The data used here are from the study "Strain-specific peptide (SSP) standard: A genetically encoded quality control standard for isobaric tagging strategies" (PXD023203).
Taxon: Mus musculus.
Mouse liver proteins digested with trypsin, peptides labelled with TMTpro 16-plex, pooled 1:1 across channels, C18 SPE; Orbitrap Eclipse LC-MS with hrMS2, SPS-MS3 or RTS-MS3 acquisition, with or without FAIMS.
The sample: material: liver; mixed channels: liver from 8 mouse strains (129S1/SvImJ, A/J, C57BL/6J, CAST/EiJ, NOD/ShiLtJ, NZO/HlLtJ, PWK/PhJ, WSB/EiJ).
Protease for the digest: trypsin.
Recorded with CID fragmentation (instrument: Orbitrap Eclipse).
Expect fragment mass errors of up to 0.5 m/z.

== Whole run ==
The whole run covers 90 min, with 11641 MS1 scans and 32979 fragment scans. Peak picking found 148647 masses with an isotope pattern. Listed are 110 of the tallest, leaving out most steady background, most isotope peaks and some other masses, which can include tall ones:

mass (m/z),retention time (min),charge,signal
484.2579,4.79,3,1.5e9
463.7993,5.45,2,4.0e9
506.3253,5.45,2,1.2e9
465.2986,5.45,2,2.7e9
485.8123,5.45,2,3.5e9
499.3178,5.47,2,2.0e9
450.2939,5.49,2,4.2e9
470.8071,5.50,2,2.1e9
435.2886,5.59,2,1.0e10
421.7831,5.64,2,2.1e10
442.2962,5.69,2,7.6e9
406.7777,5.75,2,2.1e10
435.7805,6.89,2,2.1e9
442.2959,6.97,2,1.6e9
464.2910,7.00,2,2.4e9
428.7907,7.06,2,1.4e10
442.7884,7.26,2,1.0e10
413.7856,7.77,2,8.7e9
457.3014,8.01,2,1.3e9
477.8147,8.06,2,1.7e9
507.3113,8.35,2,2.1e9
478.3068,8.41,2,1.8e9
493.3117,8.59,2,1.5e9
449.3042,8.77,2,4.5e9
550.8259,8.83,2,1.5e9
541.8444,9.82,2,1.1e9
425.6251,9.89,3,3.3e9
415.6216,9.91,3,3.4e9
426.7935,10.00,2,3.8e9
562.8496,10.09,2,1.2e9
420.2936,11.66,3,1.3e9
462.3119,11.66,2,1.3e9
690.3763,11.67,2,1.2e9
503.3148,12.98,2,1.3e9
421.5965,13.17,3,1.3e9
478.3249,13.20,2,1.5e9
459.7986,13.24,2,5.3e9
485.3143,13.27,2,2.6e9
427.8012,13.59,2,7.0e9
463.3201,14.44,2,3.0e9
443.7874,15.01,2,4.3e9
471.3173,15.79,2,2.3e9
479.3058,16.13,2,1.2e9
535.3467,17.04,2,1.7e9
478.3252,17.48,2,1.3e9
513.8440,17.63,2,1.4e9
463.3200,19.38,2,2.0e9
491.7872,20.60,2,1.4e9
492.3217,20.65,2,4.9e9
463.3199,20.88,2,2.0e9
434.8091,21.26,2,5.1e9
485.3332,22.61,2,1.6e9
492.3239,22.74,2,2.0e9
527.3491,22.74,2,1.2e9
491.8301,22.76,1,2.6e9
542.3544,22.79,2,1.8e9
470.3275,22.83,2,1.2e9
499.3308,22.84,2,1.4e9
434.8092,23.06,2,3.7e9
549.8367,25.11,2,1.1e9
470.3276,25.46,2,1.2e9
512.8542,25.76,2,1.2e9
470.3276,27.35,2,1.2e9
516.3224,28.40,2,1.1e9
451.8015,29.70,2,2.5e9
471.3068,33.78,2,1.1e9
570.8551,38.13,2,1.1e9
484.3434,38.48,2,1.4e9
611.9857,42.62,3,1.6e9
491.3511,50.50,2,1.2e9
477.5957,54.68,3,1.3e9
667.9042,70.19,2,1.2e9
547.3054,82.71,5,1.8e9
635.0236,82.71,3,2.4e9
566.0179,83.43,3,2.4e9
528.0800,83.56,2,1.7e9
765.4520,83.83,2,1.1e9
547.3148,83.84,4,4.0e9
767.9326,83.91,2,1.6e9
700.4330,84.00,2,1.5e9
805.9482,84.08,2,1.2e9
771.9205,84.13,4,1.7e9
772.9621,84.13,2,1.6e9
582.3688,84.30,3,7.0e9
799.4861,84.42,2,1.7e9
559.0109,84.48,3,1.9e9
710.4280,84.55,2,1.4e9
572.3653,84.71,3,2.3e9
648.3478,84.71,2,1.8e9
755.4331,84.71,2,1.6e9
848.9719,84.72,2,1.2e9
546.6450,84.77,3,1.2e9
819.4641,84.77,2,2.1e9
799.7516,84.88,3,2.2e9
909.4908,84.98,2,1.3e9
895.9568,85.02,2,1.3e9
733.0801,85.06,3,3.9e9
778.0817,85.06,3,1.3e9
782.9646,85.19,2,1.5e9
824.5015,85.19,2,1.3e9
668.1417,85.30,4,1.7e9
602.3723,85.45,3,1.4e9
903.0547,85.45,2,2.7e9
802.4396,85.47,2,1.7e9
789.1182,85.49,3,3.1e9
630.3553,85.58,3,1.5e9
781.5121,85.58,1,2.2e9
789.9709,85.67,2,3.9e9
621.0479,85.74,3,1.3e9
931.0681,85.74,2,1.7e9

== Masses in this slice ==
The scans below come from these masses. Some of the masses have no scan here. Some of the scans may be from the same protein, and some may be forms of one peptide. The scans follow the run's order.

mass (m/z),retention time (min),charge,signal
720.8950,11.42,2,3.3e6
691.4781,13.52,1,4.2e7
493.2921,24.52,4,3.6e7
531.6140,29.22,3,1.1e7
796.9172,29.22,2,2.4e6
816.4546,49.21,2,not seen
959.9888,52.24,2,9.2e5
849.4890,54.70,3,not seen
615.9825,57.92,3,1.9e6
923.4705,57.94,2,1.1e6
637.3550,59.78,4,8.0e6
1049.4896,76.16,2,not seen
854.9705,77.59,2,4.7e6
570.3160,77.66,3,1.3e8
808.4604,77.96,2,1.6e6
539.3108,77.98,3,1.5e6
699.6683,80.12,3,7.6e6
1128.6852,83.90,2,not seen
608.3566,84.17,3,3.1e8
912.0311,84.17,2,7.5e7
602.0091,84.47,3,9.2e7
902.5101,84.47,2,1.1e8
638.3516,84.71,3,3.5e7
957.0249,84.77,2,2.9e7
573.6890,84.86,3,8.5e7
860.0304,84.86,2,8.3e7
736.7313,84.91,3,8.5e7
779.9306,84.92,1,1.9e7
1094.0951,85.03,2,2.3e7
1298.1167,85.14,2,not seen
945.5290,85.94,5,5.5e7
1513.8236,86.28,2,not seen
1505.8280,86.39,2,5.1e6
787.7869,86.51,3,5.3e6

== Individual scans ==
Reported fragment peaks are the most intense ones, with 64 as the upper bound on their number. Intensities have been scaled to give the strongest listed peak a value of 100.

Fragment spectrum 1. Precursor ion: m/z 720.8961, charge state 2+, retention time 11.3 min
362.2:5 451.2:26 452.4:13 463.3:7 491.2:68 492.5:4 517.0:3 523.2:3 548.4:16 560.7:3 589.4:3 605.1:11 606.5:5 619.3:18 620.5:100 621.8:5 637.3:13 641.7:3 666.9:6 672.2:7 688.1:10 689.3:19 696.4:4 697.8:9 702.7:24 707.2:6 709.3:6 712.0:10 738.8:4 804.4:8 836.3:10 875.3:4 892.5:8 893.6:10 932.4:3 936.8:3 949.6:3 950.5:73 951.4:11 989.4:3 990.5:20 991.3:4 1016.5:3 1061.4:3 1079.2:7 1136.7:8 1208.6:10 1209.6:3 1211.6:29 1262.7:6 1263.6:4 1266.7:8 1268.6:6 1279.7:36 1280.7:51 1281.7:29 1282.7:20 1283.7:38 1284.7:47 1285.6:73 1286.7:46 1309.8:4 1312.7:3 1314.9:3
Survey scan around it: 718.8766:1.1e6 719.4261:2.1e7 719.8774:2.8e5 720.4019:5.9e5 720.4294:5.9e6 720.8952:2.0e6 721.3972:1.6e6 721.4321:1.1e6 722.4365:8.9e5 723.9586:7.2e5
What each peak is:
b1: 362.2
y1: 451.2
a2: 463.3
b2: 491.2
y2: 548.4
y3: 619.3
parent-H2O++: 712.0
b5-H2O: 804.4
b6-H2O: 875.3
y6-H2O: 932.4
y6: 950.5
y6 iso1: 951.4
b7: 990.5
y7-H2O: 1061.4
Possible identities:
1) (+304.21)-GQ(+0.98)DESAPK(+304.21) (moderate, 80%)

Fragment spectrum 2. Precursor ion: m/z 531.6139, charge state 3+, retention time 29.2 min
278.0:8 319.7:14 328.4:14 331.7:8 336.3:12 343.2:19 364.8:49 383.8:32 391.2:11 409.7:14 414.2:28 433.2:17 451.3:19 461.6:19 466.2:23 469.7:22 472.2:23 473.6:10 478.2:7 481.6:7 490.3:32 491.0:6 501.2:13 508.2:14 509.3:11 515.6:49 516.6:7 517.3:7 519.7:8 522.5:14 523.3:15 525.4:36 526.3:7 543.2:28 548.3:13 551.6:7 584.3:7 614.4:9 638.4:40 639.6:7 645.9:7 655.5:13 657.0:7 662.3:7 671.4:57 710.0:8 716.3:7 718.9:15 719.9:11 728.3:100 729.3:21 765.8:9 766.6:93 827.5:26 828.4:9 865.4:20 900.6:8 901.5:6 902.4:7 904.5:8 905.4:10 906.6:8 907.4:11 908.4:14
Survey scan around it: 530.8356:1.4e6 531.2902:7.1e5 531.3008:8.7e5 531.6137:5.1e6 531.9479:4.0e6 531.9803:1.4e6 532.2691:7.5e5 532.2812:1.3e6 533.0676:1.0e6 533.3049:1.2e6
What each peak is:
y6++: 336.3
y7++: 364.8
b4++: 383.8
y8++: 414.2
y3: 472.2
y9++: 478.2
b7++: 490.3
b2: 525.4
y4: 543.2
y5: 614.4
b3: 638.4
b3 iso1: 639.6
y6: 671.4
b11++: 710.0
y7: 728.3
y7 iso1: 729.3
b4: 766.6
y8: 827.5
y8 iso1: 828.4
Possible identities:
1) (+304.21)-YGLQVGGAAC(+57.02)HR (very high, 99%)

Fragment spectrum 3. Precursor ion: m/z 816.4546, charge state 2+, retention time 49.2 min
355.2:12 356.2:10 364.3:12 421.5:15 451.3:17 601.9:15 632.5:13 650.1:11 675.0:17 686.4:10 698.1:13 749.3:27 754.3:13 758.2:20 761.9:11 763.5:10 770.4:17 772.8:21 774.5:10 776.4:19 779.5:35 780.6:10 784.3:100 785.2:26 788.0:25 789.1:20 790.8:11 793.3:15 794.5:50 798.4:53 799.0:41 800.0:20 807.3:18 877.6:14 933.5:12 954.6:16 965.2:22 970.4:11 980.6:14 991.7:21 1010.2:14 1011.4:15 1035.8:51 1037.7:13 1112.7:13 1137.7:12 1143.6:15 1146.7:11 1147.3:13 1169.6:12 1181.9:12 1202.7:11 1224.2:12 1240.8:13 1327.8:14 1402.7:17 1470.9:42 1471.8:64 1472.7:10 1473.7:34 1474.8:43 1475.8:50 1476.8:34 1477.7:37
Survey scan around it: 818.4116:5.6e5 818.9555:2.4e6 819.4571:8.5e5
What each peak is:
a1: 364.3
b6: 749.3
parent-H2O++: 807.3
b8: 877.6
y10: 954.6
y12: 1112.7
y13: 1169.6
b11: 1202.7
y14: 1240.8
Possible identities:
1) (+304.21)-SAGSAAAGPVEAAIR (moderate, 70%)

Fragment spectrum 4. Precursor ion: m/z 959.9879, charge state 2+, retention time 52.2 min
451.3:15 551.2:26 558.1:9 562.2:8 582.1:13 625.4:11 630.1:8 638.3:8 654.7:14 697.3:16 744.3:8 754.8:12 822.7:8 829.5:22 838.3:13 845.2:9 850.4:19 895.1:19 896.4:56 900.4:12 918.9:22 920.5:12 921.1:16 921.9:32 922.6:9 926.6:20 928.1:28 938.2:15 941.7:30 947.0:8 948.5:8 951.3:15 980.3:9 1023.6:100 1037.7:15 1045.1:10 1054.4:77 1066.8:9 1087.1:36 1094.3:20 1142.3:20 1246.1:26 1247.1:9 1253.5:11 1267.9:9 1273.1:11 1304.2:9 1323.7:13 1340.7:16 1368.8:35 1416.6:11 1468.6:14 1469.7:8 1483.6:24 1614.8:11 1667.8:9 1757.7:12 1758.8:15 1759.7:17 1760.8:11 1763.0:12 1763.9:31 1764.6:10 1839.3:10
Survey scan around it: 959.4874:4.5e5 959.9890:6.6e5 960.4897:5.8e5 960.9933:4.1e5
What each peak is:
y1: 451.3
b2: 551.2
y2-NH3: 562.2
b3: 638.3
y4: 829.5
b5: 896.4
y5: 926.6
y6: 1023.6
b8: 1253.5
b9: 1340.7
y9: 1368.8
b10: 1468.6
b10 iso1: 1469.7
y10: 1483.6
Possible identities:
1) (+304.21)-MDST(+27.99)EPPYSQK(+304.21) (moderate, 80%)
2) (+304.21)-MDS(+27.99)TEPPYSQK(+304.21) (very low, 5%)
The fragments leave the site open.

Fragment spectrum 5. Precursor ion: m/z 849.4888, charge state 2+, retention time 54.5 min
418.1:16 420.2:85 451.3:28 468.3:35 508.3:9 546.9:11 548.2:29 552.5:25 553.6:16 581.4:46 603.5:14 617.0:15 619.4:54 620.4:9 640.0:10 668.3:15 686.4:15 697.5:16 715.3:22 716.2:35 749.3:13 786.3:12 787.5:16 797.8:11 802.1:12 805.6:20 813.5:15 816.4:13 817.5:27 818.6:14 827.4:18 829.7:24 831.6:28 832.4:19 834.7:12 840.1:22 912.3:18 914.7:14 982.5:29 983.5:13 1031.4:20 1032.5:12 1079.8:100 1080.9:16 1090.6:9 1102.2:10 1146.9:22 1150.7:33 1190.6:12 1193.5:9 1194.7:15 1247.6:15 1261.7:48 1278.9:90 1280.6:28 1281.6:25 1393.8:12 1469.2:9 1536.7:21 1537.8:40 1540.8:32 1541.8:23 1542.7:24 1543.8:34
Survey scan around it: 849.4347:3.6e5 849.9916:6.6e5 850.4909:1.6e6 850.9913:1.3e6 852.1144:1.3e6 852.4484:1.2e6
What each peak is:
b1: 420.2
y1: 451.3
b2: 548.2
y2: 552.5
b3: 619.4
b3 iso1: 620.4
y9++: 640.0
y3: 715.3
b4: 716.2
b5: 813.5
y6: 982.5
y7: 1079.8
y7 iso1: 1080.9
y8: 1150.7
b9: 1247.6
y9: 1278.9
Possible identities:
1) (+304.21)-N(+0.98)QAPPGLYTK(+304.21) (very high, 98%)

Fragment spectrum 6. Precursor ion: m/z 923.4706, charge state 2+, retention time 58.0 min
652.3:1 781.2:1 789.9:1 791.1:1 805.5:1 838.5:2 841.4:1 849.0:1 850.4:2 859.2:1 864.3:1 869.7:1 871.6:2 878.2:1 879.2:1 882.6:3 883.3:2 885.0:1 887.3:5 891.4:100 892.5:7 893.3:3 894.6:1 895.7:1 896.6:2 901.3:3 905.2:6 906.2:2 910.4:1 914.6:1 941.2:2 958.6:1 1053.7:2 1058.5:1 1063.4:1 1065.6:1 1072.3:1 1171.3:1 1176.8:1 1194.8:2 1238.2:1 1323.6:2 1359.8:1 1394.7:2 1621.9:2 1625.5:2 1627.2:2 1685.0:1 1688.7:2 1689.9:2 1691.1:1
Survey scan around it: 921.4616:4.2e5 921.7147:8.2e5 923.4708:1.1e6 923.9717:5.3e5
What each peak is:
y11: 1323.6
Possible identities:
1) (+304.21)-M(+15.99)AEESQNTVLTFR (high, 90%)

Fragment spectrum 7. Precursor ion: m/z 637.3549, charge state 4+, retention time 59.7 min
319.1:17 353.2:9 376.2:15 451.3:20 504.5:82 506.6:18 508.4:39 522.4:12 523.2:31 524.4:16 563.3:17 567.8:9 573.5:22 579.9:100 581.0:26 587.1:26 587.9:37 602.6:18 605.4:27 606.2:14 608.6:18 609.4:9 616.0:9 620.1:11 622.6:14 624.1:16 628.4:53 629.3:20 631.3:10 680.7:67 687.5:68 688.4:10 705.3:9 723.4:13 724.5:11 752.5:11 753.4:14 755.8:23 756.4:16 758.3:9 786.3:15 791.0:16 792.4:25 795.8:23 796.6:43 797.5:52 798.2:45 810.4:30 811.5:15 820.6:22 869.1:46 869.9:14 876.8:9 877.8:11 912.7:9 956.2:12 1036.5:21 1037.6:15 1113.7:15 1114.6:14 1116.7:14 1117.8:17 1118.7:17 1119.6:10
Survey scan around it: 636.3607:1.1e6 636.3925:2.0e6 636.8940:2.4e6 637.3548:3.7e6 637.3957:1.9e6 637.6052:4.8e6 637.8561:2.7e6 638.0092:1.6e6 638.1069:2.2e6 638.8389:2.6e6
What each peak is:
b1: 376.2
y1: 451.3
y11+++: 504.5
y2: 508.4
b2: 523.2
y13+++: 579.9
b16+++: 680.7
y10++: 687.5
b4: 723.4
y11++: 755.8
b5-H2O: 792.4
b5: 810.4
b5 iso1: 811.5
y12++ or b12++: 820.6
y13++: 869.1
y14++: 912.7
y15++: 956.2
b7: 1036.5
b7 iso1: 1037.6
Possible identities:
1) (+304.21)-AFLSSPEHVNRPINGN(+0.98)GK(+304.21) (high, 85%)
2) (+304.21)-AFLSSPEHVNRPIN(+0.98)GNGK(+304.21) (very low, 10%)
The fragments leave the site open.

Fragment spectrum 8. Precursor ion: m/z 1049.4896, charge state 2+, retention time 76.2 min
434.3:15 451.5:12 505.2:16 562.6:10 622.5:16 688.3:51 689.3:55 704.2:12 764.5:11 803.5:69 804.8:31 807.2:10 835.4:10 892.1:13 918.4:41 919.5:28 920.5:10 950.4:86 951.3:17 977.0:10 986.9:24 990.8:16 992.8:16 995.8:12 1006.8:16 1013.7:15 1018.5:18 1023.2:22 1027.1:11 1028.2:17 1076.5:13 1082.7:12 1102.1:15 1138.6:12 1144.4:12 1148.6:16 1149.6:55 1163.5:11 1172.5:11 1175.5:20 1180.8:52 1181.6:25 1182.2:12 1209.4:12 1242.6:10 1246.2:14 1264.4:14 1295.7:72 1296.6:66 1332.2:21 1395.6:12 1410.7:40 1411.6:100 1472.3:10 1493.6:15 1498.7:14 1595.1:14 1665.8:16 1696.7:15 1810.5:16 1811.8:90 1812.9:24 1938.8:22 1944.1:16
What each peak is:
b1: 434.3
b2: 505.2
y6: 688.3
b4: 704.2
y7: 803.5
b5: 835.4
y8: 918.4
y8 iso1: 919.5
b6: 950.4
b6 iso1: 951.3
y10: 1148.6
b8-NH3: 1163.5
b8: 1180.8
b8 iso1: 1181.6
b9: 1295.7
b9 iso1: 1296.6
b10: 1410.7
Possible identities:
1) (+304.21)-EAAQMDMVN(+0.98)DGVEDLR (very high, 98%)

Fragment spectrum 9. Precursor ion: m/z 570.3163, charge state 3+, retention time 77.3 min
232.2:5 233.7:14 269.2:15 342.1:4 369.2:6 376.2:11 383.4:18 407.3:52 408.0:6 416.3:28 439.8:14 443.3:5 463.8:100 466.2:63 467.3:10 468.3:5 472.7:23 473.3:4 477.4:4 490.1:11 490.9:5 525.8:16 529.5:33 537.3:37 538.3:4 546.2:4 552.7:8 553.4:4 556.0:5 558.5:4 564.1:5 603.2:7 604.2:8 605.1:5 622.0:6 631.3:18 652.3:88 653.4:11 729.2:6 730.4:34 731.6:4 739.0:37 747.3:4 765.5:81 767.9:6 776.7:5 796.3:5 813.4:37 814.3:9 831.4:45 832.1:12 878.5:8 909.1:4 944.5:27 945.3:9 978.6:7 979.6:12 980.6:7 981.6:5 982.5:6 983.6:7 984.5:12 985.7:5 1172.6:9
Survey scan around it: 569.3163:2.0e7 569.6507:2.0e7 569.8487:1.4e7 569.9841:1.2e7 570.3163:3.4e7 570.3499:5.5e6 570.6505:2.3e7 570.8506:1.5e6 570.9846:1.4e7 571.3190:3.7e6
What each peak is:
y4++: 233.7
y5++: 269.2
y3: 369.2
y7++: 383.4
b4++: 416.3
y8++: 439.8
y4: 466.2
y4 iso1: 467.3
b1: 468.3
b5++: 472.7
y9++: 490.1
b6++: 529.5
y5: 537.3
y5 iso1: 538.3
b2: 631.3
y6: 652.3
y6 iso1: 653.4
b3: 730.4
b3 iso1: 731.6
y7: 765.5
b11++: 767.9
b4-H2O: 813.4
b4-H2O iso1: 814.3
b4: 831.4
y8: 878.5
b5: 944.5
b5 iso1: 945.3
y9: 979.6
y9 iso1: 980.6
b7: 1172.6
Possible identities:
1) (+304.21)-YYVTIIDAPGHR (very high, 99%)

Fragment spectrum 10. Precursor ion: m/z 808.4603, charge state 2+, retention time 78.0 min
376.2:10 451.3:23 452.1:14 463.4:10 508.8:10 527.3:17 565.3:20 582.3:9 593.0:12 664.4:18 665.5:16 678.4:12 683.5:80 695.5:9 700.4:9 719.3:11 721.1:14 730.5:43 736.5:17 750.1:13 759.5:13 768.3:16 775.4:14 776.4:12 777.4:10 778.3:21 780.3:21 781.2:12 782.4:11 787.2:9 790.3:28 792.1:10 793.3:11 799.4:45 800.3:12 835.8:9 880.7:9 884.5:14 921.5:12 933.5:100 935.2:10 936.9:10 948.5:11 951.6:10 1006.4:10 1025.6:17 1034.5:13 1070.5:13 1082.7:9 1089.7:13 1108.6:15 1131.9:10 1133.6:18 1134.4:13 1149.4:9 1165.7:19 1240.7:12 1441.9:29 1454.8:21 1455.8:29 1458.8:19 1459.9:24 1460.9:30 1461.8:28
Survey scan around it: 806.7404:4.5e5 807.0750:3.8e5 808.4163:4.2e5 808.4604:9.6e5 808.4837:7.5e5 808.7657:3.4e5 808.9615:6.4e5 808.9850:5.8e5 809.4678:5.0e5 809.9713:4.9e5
What each peak is:
y1: 451.3
b2: 463.4
y2-NH3: 565.3
y2: 582.3
y3-NH3: 678.4
y3: 695.5
b5: 736.5
parent-H2O++: 799.4
y5: 880.7
b7: 921.5
y6: 951.6
b8: 1034.5
y7: 1082.7
b9: 1165.7
Possible identities:
1) (+304.21)-SAAMAANLMK(+304.21) (very high, 98%)

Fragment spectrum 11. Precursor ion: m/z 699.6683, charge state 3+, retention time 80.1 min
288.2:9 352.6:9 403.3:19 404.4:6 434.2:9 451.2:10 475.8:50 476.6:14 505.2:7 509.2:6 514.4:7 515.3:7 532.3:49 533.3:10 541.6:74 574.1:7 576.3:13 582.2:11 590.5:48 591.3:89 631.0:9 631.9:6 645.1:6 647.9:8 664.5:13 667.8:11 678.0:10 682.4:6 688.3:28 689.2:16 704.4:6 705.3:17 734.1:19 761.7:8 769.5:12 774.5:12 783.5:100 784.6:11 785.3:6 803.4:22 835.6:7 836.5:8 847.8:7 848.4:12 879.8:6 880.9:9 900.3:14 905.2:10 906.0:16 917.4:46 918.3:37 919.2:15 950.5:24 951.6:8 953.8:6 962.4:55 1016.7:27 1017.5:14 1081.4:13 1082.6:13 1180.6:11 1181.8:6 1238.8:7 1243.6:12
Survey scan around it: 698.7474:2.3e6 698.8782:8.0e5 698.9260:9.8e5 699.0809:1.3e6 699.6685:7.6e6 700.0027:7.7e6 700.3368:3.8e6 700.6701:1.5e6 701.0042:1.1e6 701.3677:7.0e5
Relative to scan 8, this peptide measures about 0.98 Da lighter. Recurring here: that scan's b1, b2, b4, b5, b6, b8, y6 and y7.
What each peak is:
y2: 288.2
y3: 403.3
y3 iso1: 404.4
b1: 434.2
b6++: 475.8
b2: 505.2
y4-H2O: 514.4
y4: 532.3
y4 iso1: 533.3
b3: 576.3
b8++: 590.5
b9++: 647.9
y6: 688.3
y6 iso1: 689.2
b4: 704.4
b10++: 705.3
b11++: 734.1
y13++: 761.7
b12-H2O++: 774.5
b12++: 783.5
y7: 803.4
b5: 835.6
b13++: 847.8
y8: 917.4
b6: 950.5
b6 iso1: 951.6
b15++: 962.4
b7: 1081.4
b8: 1180.6
Possible identities:
1) (+304.21)-EAAQMDMVNDGVEDLR (very high, 99%)

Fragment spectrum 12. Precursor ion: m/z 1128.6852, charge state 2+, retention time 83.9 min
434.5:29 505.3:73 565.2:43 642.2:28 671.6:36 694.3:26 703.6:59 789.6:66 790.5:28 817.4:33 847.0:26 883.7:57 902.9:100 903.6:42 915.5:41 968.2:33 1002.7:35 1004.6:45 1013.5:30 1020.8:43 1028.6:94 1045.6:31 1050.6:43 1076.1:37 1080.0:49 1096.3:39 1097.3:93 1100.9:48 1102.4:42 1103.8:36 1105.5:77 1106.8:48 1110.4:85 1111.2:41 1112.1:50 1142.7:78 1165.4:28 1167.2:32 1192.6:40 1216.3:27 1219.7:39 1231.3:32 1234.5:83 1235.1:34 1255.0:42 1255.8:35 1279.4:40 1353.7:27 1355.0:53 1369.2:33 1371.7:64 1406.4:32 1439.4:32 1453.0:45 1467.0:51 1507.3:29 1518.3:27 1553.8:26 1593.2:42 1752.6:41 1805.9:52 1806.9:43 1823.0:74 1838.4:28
What each peak is:
b2: 505.3
y2: 883.7
y5: 1255.0
y5 iso1: 1255.8
y6: 1353.7
y7: 1467.0
Possible identities:
1) (+304.21)-EAHFLVEELK(+304.21)K(+304.21) selected as M+1 (moderate, 75%)

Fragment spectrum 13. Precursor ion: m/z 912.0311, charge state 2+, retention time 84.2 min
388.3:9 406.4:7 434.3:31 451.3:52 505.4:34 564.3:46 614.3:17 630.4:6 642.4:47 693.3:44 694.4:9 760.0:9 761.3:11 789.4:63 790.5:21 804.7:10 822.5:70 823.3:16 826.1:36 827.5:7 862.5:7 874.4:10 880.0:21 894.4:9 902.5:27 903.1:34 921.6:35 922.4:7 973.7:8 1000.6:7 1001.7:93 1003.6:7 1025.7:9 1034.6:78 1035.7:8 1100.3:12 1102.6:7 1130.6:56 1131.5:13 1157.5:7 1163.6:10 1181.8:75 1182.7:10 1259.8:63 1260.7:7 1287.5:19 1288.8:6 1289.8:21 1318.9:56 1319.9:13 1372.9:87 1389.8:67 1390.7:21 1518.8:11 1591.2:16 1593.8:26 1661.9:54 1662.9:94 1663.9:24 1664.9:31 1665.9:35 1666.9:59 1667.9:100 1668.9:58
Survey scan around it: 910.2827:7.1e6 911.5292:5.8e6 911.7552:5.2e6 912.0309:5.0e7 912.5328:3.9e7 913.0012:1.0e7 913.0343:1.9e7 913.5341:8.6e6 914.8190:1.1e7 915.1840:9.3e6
What each peak is:
a1: 406.4
b1: 434.3
y1: 451.3
b2: 505.4
y2: 564.3
a3: 614.3
b8++: 630.4
b3: 642.4
y3: 693.3
y3 iso1: 694.4
b4: 789.4
b4 iso1: 790.5
y4: 822.5
y4 iso1: 823.3
b5: 902.5
parent-H2O++: 903.1
y5: 921.6
y5 iso1: 922.4
b6: 1001.7
y6: 1034.6
y6 iso1: 1035.7
a7: 1102.6
b7: 1130.6
b7 iso1: 1131.5
y7-H2O: 1163.6
y7: 1181.8
y7 iso1: 1182.7
b8: 1259.8
b8 iso1: 1260.7
y8: 1318.9
y8 iso1: 1319.9
b9: 1372.9
y9: 1389.8
y9 iso1: 1390.7
Possible identities:
1) (+304.21)-EAHFLVEELK(+304.21) (very high, 99%)

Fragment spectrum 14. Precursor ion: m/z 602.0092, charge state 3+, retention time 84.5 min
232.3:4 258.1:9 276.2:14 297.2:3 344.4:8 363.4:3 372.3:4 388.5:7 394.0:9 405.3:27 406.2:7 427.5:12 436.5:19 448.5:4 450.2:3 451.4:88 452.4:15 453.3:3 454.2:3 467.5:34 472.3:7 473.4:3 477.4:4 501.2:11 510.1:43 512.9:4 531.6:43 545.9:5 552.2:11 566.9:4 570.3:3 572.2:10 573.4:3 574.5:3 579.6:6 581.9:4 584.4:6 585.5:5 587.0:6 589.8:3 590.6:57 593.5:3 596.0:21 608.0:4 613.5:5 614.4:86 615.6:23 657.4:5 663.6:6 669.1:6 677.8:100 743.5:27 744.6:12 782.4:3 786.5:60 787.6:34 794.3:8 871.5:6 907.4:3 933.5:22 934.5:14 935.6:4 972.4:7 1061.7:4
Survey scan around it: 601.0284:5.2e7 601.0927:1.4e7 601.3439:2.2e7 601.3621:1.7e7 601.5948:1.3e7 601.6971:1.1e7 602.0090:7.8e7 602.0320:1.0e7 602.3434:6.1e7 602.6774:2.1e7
What each peak is:
y3++: 372.3
b5++: 394.0
y4++: 436.5
y1: 451.4
y1 iso1: 452.4
b6++: 467.5
b2: 477.4
y5++: 510.1
b7++: 531.6
y7++: 608.0
y2: 614.4
y2 iso1: 615.6
b9++: 677.8
y3: 743.5
y3 iso1: 744.6
b5: 786.5
b5 iso1: 787.6
y4: 871.5
b6: 933.5
b6 iso1: 934.5
b7: 1061.7
Possible identities:
1) (+304.21)-GDIPVFQEYK(+304.21) (very high, 99%)

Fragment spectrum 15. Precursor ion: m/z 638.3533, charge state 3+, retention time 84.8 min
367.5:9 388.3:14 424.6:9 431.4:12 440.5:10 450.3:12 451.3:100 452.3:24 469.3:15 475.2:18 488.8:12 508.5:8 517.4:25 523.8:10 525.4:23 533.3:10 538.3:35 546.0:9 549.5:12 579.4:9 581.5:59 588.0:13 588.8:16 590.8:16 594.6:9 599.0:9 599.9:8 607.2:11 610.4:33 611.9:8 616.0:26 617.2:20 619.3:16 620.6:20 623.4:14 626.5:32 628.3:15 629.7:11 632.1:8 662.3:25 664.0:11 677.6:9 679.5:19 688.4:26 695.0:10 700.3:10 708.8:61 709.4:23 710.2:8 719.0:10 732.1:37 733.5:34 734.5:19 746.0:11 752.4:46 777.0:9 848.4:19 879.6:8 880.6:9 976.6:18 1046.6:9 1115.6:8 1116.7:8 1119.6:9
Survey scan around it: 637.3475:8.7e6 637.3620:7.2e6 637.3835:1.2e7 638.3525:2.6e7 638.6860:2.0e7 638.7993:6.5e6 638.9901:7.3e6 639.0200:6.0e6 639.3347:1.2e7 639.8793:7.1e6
What each peak is:
y1: 451.3
y1 iso1: 452.3
y5++: 469.3
b6++: 488.8
b7++: 517.4
y6++: 533.3
b2: 549.5
b8++: 581.5
y7++: 590.8
y8++: 626.5
b10++: 732.1
b4: 733.5
b4 iso1: 734.5
y3: 752.4
b5: 848.4
y4: 880.6
b6: 976.6
Possible identities:
1) (+304.21)-MLLADQGQS(+27.99)WK(+304.21) (high, 90%)

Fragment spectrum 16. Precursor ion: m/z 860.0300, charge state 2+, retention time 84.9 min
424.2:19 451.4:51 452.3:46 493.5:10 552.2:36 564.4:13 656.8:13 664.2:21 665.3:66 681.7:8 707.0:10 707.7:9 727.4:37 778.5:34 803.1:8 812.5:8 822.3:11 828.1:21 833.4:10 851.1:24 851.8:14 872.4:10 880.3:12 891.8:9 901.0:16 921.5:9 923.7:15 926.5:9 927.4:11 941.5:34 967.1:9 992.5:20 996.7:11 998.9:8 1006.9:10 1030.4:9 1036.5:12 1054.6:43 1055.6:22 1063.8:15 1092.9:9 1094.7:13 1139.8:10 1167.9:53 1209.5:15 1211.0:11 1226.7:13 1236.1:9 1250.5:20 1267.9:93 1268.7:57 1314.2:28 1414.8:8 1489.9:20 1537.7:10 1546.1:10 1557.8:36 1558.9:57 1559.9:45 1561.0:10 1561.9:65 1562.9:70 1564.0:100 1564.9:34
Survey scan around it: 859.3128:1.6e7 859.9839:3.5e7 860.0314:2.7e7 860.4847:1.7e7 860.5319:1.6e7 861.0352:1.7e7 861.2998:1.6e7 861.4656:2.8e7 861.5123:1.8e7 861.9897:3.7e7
What each peak is:
y1: 451.4
b2: 493.5
y2: 552.2
y3: 665.3
b4: 727.4
y4: 778.5
parent-H2O++: 851.1
y5: 891.8
b6: 941.5
y6: 992.5
b7-H2O: 1036.5
b7: 1054.6
b7 iso1: 1055.6
y7: 1063.8
b8: 1167.9
y8: 1226.7
Possible identities:
1) (+304.21)-TSYATIILTK(+304.21) (very high, 99%)

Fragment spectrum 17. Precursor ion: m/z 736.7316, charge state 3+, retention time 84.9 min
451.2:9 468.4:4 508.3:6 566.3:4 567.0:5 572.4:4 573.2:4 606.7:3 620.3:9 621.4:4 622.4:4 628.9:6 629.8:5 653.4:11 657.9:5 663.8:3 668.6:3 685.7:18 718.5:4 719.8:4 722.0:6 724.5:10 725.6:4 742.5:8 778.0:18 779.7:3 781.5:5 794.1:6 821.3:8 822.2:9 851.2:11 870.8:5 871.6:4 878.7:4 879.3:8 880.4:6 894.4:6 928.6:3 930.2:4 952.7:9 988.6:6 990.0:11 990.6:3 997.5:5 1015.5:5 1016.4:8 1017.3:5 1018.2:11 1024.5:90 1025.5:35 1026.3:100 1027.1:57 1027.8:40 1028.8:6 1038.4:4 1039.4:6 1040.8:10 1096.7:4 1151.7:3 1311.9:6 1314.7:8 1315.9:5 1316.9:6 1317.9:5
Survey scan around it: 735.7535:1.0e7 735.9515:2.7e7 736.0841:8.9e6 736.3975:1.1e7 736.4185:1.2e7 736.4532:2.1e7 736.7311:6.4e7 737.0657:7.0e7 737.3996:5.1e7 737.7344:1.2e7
What each peak is:
y1: 451.2
b1: 468.4
y2: 508.3
y8++: 657.9
b9++: 718.5
b4: 781.5
b10++: 794.1
b11++: 851.2
b12++: 879.3
b5: 894.4
y7: 1151.7
y8: 1314.7
Possible identities:
1) (+304.21)-YVTLIYTNYENGK(+304.21) and a sodium ion in place of a proton (+21.982 Da), position not fixed by the fragments (low, 40%)

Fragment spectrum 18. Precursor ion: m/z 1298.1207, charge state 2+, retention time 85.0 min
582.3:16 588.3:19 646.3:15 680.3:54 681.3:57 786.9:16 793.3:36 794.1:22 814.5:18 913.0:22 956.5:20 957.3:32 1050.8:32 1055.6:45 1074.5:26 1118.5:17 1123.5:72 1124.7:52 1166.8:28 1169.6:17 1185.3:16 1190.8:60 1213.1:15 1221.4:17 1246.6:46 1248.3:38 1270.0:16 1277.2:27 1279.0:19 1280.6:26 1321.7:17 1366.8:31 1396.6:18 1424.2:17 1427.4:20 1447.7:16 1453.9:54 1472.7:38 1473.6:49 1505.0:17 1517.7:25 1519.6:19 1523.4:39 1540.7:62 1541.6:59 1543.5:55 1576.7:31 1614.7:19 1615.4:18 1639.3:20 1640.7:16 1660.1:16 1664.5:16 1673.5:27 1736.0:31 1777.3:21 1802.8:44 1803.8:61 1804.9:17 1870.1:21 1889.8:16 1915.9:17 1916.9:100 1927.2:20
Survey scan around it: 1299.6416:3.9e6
What each peak is:
y5-NH3: 588.3
b3: 680.3
b4: 793.3
b4 iso1: 794.1
b5: 956.5
b6: 1055.6
y10: 1123.5
y10 iso1: 1124.7
y12: 1366.8
y13: 1453.9
b10: 1472.7
y14: 1540.7
y14 iso1: 1541.6
b11: 1543.5
b12: 1614.7
y16: 1802.8
y16 iso1: 1803.8
y17: 1915.9
Possible identities:
1) (+304.21)-EMDIYVSSQDAAFTQEMVAR (high, 90%)

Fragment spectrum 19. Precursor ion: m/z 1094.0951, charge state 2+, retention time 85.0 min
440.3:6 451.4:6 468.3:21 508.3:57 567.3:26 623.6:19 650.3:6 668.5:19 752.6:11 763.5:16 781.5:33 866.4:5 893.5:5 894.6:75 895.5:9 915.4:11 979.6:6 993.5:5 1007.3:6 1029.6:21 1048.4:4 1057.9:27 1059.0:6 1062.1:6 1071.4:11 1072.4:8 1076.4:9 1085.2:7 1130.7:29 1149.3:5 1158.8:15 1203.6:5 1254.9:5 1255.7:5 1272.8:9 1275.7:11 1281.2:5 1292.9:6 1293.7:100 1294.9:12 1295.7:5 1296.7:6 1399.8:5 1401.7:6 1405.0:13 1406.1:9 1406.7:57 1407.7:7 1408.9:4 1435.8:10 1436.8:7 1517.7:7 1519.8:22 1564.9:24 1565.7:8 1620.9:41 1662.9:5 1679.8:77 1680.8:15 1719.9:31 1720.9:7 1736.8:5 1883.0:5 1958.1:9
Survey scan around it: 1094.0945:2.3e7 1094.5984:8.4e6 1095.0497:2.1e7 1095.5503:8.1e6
What each peak is:
a1: 440.3
y1: 451.4
b1: 468.3
y2: 508.3
b2: 567.3
y3: 623.6
b3-H2O: 650.3
b3: 668.5
y4: 752.6
b4-H2O: 763.5
b4: 781.5
a5: 866.4
b5: 894.6
b5 iso1: 895.5
y5: 915.4
y6: 1029.6
b6: 1057.9
b6 iso1: 1059.0
parent-H2O++: 1085.2
y7: 1130.7
b7: 1158.8
b8-H2O: 1254.9
b8: 1272.8
y8-H2O: 1275.7
y8: 1293.7
y8 iso1: 1294.9
y9: 1406.7
y9 iso1: 1407.7
b9: 1435.8
b9 iso1: 1436.8
y10: 1519.8
b10: 1564.9
b10 iso1: 1565.7
y11: 1620.9
b11-NH3: 1662.9
b11: 1679.8
b11 iso1: 1680.8
y12: 1719.9
y12 iso1: 1720.9
b12: 1736.8
Possible identities:
1) (+304.21)-YVTLIYTNYEN(+0.98)GK(+304.21) (very high, 99%)

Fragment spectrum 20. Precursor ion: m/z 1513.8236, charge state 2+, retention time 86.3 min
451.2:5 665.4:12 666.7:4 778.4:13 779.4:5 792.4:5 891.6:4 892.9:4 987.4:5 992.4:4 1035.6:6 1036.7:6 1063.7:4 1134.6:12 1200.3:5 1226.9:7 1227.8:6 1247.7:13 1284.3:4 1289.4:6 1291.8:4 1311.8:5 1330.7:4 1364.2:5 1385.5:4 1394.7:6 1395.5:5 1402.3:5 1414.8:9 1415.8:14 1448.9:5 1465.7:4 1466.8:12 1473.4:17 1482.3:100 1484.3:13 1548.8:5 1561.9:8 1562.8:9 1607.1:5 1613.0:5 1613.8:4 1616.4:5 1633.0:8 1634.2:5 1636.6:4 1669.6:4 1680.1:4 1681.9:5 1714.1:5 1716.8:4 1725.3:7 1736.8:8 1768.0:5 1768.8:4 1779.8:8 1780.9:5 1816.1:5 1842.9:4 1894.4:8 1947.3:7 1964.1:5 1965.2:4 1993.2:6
Relative to scan 16, this peptide measures about 1307.59 Da heavier. Shared peaks include scan 16's y1, y3, y4, y5, y7 and y8.
What each peak is:
y1: 451.2
y3: 665.4
y4: 778.4
y4 iso1: 779.4
b4: 792.4
y5: 891.6
b6: 1035.6
y7: 1063.7
b7: 1134.6
y8: 1226.9
y8 iso1: 1227.8
b8: 1247.7
b9: 1394.7
b9 iso1: 1395.5
y10: 1414.8
b10: 1465.7
y11: 1561.9
y11 iso1: 1562.8
b11: 1613.0
b11 iso1: 1613.8
y12: 1633.0
y12 iso1: 1634.2
b14: 1964.1
b14 iso1: 1965.2
Possible identities:
1) (+304.21)-QLMDNEVLM(+15.99)AFTSYATIILTK(+304.21) (very high, 99%)

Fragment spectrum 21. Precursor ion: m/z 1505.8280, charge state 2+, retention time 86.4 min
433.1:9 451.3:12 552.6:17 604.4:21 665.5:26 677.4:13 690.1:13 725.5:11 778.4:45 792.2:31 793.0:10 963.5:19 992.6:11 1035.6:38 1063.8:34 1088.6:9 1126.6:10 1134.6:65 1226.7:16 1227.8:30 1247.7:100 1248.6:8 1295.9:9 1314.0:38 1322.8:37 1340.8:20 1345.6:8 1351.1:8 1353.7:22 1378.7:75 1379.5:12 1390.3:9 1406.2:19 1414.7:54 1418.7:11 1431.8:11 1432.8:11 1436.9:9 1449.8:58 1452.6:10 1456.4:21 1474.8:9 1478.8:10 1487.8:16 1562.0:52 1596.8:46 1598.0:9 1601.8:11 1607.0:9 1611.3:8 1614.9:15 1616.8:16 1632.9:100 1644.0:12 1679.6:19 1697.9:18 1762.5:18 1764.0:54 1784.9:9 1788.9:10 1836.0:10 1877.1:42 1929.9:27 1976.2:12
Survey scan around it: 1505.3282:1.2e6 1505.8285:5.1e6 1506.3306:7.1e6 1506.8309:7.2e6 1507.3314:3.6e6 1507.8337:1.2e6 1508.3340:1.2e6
Relative to scan 20, this peptide measures about 15.99 Da lighter. The peaks in common include scan 20's y1, y3, y4, y7, y8, y10, y11 and y12. Shifted by that mass: scan 20's b9 to 1378.7, b10 to 1449.8, b11 to 1596.8.
What each peak is:
y1: 451.3
y2: 552.6
y3: 665.5
b3: 677.4
y4: 778.4
b4: 792.2
b4 iso1: 793.0
y6: 992.6
b6: 1035.6
y7: 1063.8
b7: 1134.6
y8: 1226.7
b8: 1247.7
b8 iso1: 1248.6
y9-H2O: 1295.9
y9: 1314.0
b9: 1378.7
y10: 1414.7
b10-H2O: 1431.8
b10-H2O iso1: 1432.8
b10: 1449.8
y11: 1562.0
b11: 1596.8
b11 iso1: 1598.0
y12-H2O: 1614.9
y12: 1632.9
b12: 1697.9
y13: 1764.0
b13: 1784.9
y14: 1877.1
b14-H2O: 1929.9
y15: 1976.2
Possible identities:
1) (+304.21)-QLMDNEVLMAFTSYATIILTK(+304.21) (very high, 99%)

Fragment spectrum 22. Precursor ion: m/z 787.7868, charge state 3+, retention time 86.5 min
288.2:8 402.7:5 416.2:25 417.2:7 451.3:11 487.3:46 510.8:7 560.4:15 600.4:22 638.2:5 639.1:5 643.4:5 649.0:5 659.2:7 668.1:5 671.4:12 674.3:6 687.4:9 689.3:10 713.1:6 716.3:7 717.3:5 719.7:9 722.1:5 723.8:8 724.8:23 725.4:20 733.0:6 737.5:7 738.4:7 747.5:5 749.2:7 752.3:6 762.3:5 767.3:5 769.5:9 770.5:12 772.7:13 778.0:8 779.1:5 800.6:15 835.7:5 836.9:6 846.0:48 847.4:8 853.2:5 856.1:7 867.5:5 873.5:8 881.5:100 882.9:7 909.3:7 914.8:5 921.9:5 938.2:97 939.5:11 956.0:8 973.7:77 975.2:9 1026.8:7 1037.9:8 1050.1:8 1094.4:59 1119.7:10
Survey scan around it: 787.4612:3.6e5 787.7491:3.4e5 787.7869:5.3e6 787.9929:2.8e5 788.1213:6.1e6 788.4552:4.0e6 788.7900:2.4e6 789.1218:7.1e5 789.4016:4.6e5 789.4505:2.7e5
What each peak is:
y2: 288.2
y3: 416.2
y3 iso1: 417.2
y4: 487.3
b8++: 560.4
y5: 600.4
b4-NH3: 643.4
y6 or y12++: 671.4
b11++: 724.8
b12-H2O++: 772.7
y7: 800.6
b13++: 846.0
b6: 873.5
b14++: 881.5
b15++: 938.2
b16++: 973.7
y9: 1026.8
b17++: 1037.9
b18++: 1094.4
b8: 1119.7
Possible identities:
1) (+304.21)-NALGNVFVSELLEALAQLR (high, 90%)

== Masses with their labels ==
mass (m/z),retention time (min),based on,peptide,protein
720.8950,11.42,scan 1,(+304.21)-GQ(+0.98)DESAPK(+304.21) (uncertain),"Sec23ip, if the peptide is right"
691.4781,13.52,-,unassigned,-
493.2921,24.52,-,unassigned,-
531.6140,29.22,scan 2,(+304.21)-YGLQVGGAAC(+57.02)HR,Qprt
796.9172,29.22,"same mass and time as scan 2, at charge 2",(+304.21)-YGLQVGGAAC(+57.02)HR,Qprt
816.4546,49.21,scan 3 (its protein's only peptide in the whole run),(+304.21)-SAGSAAAGPVEAAIR (uncertain),"Bola1, if the peptide is right (rests on one peptide)"
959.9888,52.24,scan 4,(+304.21)-MDST(+27.99)EPPYSQK(+304.21) (site uncertain),Eef1a1
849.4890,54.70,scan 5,(+304.21)-N(+0.98)QAPPGLYTK(+304.21),Ass1
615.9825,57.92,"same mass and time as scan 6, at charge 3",(+304.21)-M(+15.99)AEESQNTVLTFR,Aox3
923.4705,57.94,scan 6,(+304.21)-M(+15.99)AEESQNTVLTFR,Aox3
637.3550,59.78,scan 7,(+304.21)-AFLSSPEHVNRPINGN(+0.98)GK(+304.21) (site uncertain),Gstp1 (or a close relative)
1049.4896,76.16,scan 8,(+304.21)-EAAQMDMVN(+0.98)DGVEDLR,Gstp1
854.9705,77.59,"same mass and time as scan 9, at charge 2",(+304.21)-YYVTIIDAPGHR,Eef1a1
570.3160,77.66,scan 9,(+304.21)-YYVTIIDAPGHR,Eef1a1
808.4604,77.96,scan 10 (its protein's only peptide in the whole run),(+304.21)-SAAMAANLMK(+304.21),Hpgd (rests on one peptide)
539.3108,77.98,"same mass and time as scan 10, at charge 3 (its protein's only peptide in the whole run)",(+304.21)-SAAMAANLMK(+304.21),Hpgd (rests on one peptide)
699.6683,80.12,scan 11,(+304.21)-EAAQMDMVNDGVEDLR,Gstp1
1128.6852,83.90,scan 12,(+304.21)-EAHFLVEELK(+304.21)K(+304.21) selected as M+1 (uncertain),"Cyp2e1, if the peptide is right"
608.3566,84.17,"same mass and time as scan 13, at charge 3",(+304.21)-EAHFLVEELK(+304.21),Cyp2e1
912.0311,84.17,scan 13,(+304.21)-EAHFLVEELK(+304.21),Cyp2e1
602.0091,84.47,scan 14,(+304.21)-GDIPVFQEYK(+304.21),Cyp2e1
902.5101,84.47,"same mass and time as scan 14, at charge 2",(+304.21)-GDIPVFQEYK(+304.21),Cyp2e1
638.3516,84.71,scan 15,(+304.21)-MLLADQGQS(+27.99)WK(+304.21),Gstp1 (or a close relative)
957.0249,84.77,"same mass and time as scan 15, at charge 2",(+304.21)-MLLADQGQS(+27.99)WK(+304.21),Gstp1 (or a close relative)
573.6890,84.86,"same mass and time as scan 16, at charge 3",(+304.21)-TSYATIILTK(+304.21),Mgst1
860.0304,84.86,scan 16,(+304.21)-TSYATIILTK(+304.21),Mgst1
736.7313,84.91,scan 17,"(+304.21)-YVTLIYTNYENGK(+304.21) and a sodium ion in place of a proton (+21.982 Da), position not fixed by the fragments (only a guess)","Gstp1, if the peptide is right"
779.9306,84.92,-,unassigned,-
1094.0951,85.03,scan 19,(+304.21)-YVTLIYTNYEN(+0.98)GK(+304.21),Gstp1
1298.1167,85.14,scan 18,(+304.21)-EMDIYVSSQDAAFTQEMVAR,Aox3
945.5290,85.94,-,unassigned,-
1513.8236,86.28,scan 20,(+304.21)-QLMDNEVLM(+15.99)AFTSYATIILTK(+304.21),Mgst1
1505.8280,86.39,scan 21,(+304.21)-QLMDNEVLMAFTSYATIILTK(+304.21),Mgst1
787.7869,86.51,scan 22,(+304.21)-NALGNVFVSELLEALAQLR,Echdc2

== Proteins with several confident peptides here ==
- Scans 4 and 9: 2 peptides of Elongation factor 1-alpha 1 (Eef1a1, P10126). These scans cover residues 85-96 and 155-165 of its 462 residues.
- Scans 6 and 18: 2 peptides of Aldehyde oxidase 3 (Aox3, G3X982). These scans cover residues 225-237 and 764-783 of its 1335 residues.
- Scans 7, 8, 11, 15 and 19: 4 peptides of Glutathione S-transferase P 1 (Gstp1, P19157). These scans cover residues 20-30, 86-101, 104-116 and 192-209 of its 210 residues. 2 of the peptides could also come from a close relative. Scan 17 may belong here too.
- Scans 13 and 14: 2 peptides of Cytochrome P450 2E1 (Cyp2e1, Q05421). These scans cover residues 101-110 and 150-159 of its 493 residues. Scan 12 may belong here too.
- Scans 16, 20 and 21: 2 peptides of Microsomal glutathione S-transferase 1 (Mgst1, Q91VS7). These scans cover residues 6-26 of its 155 residues.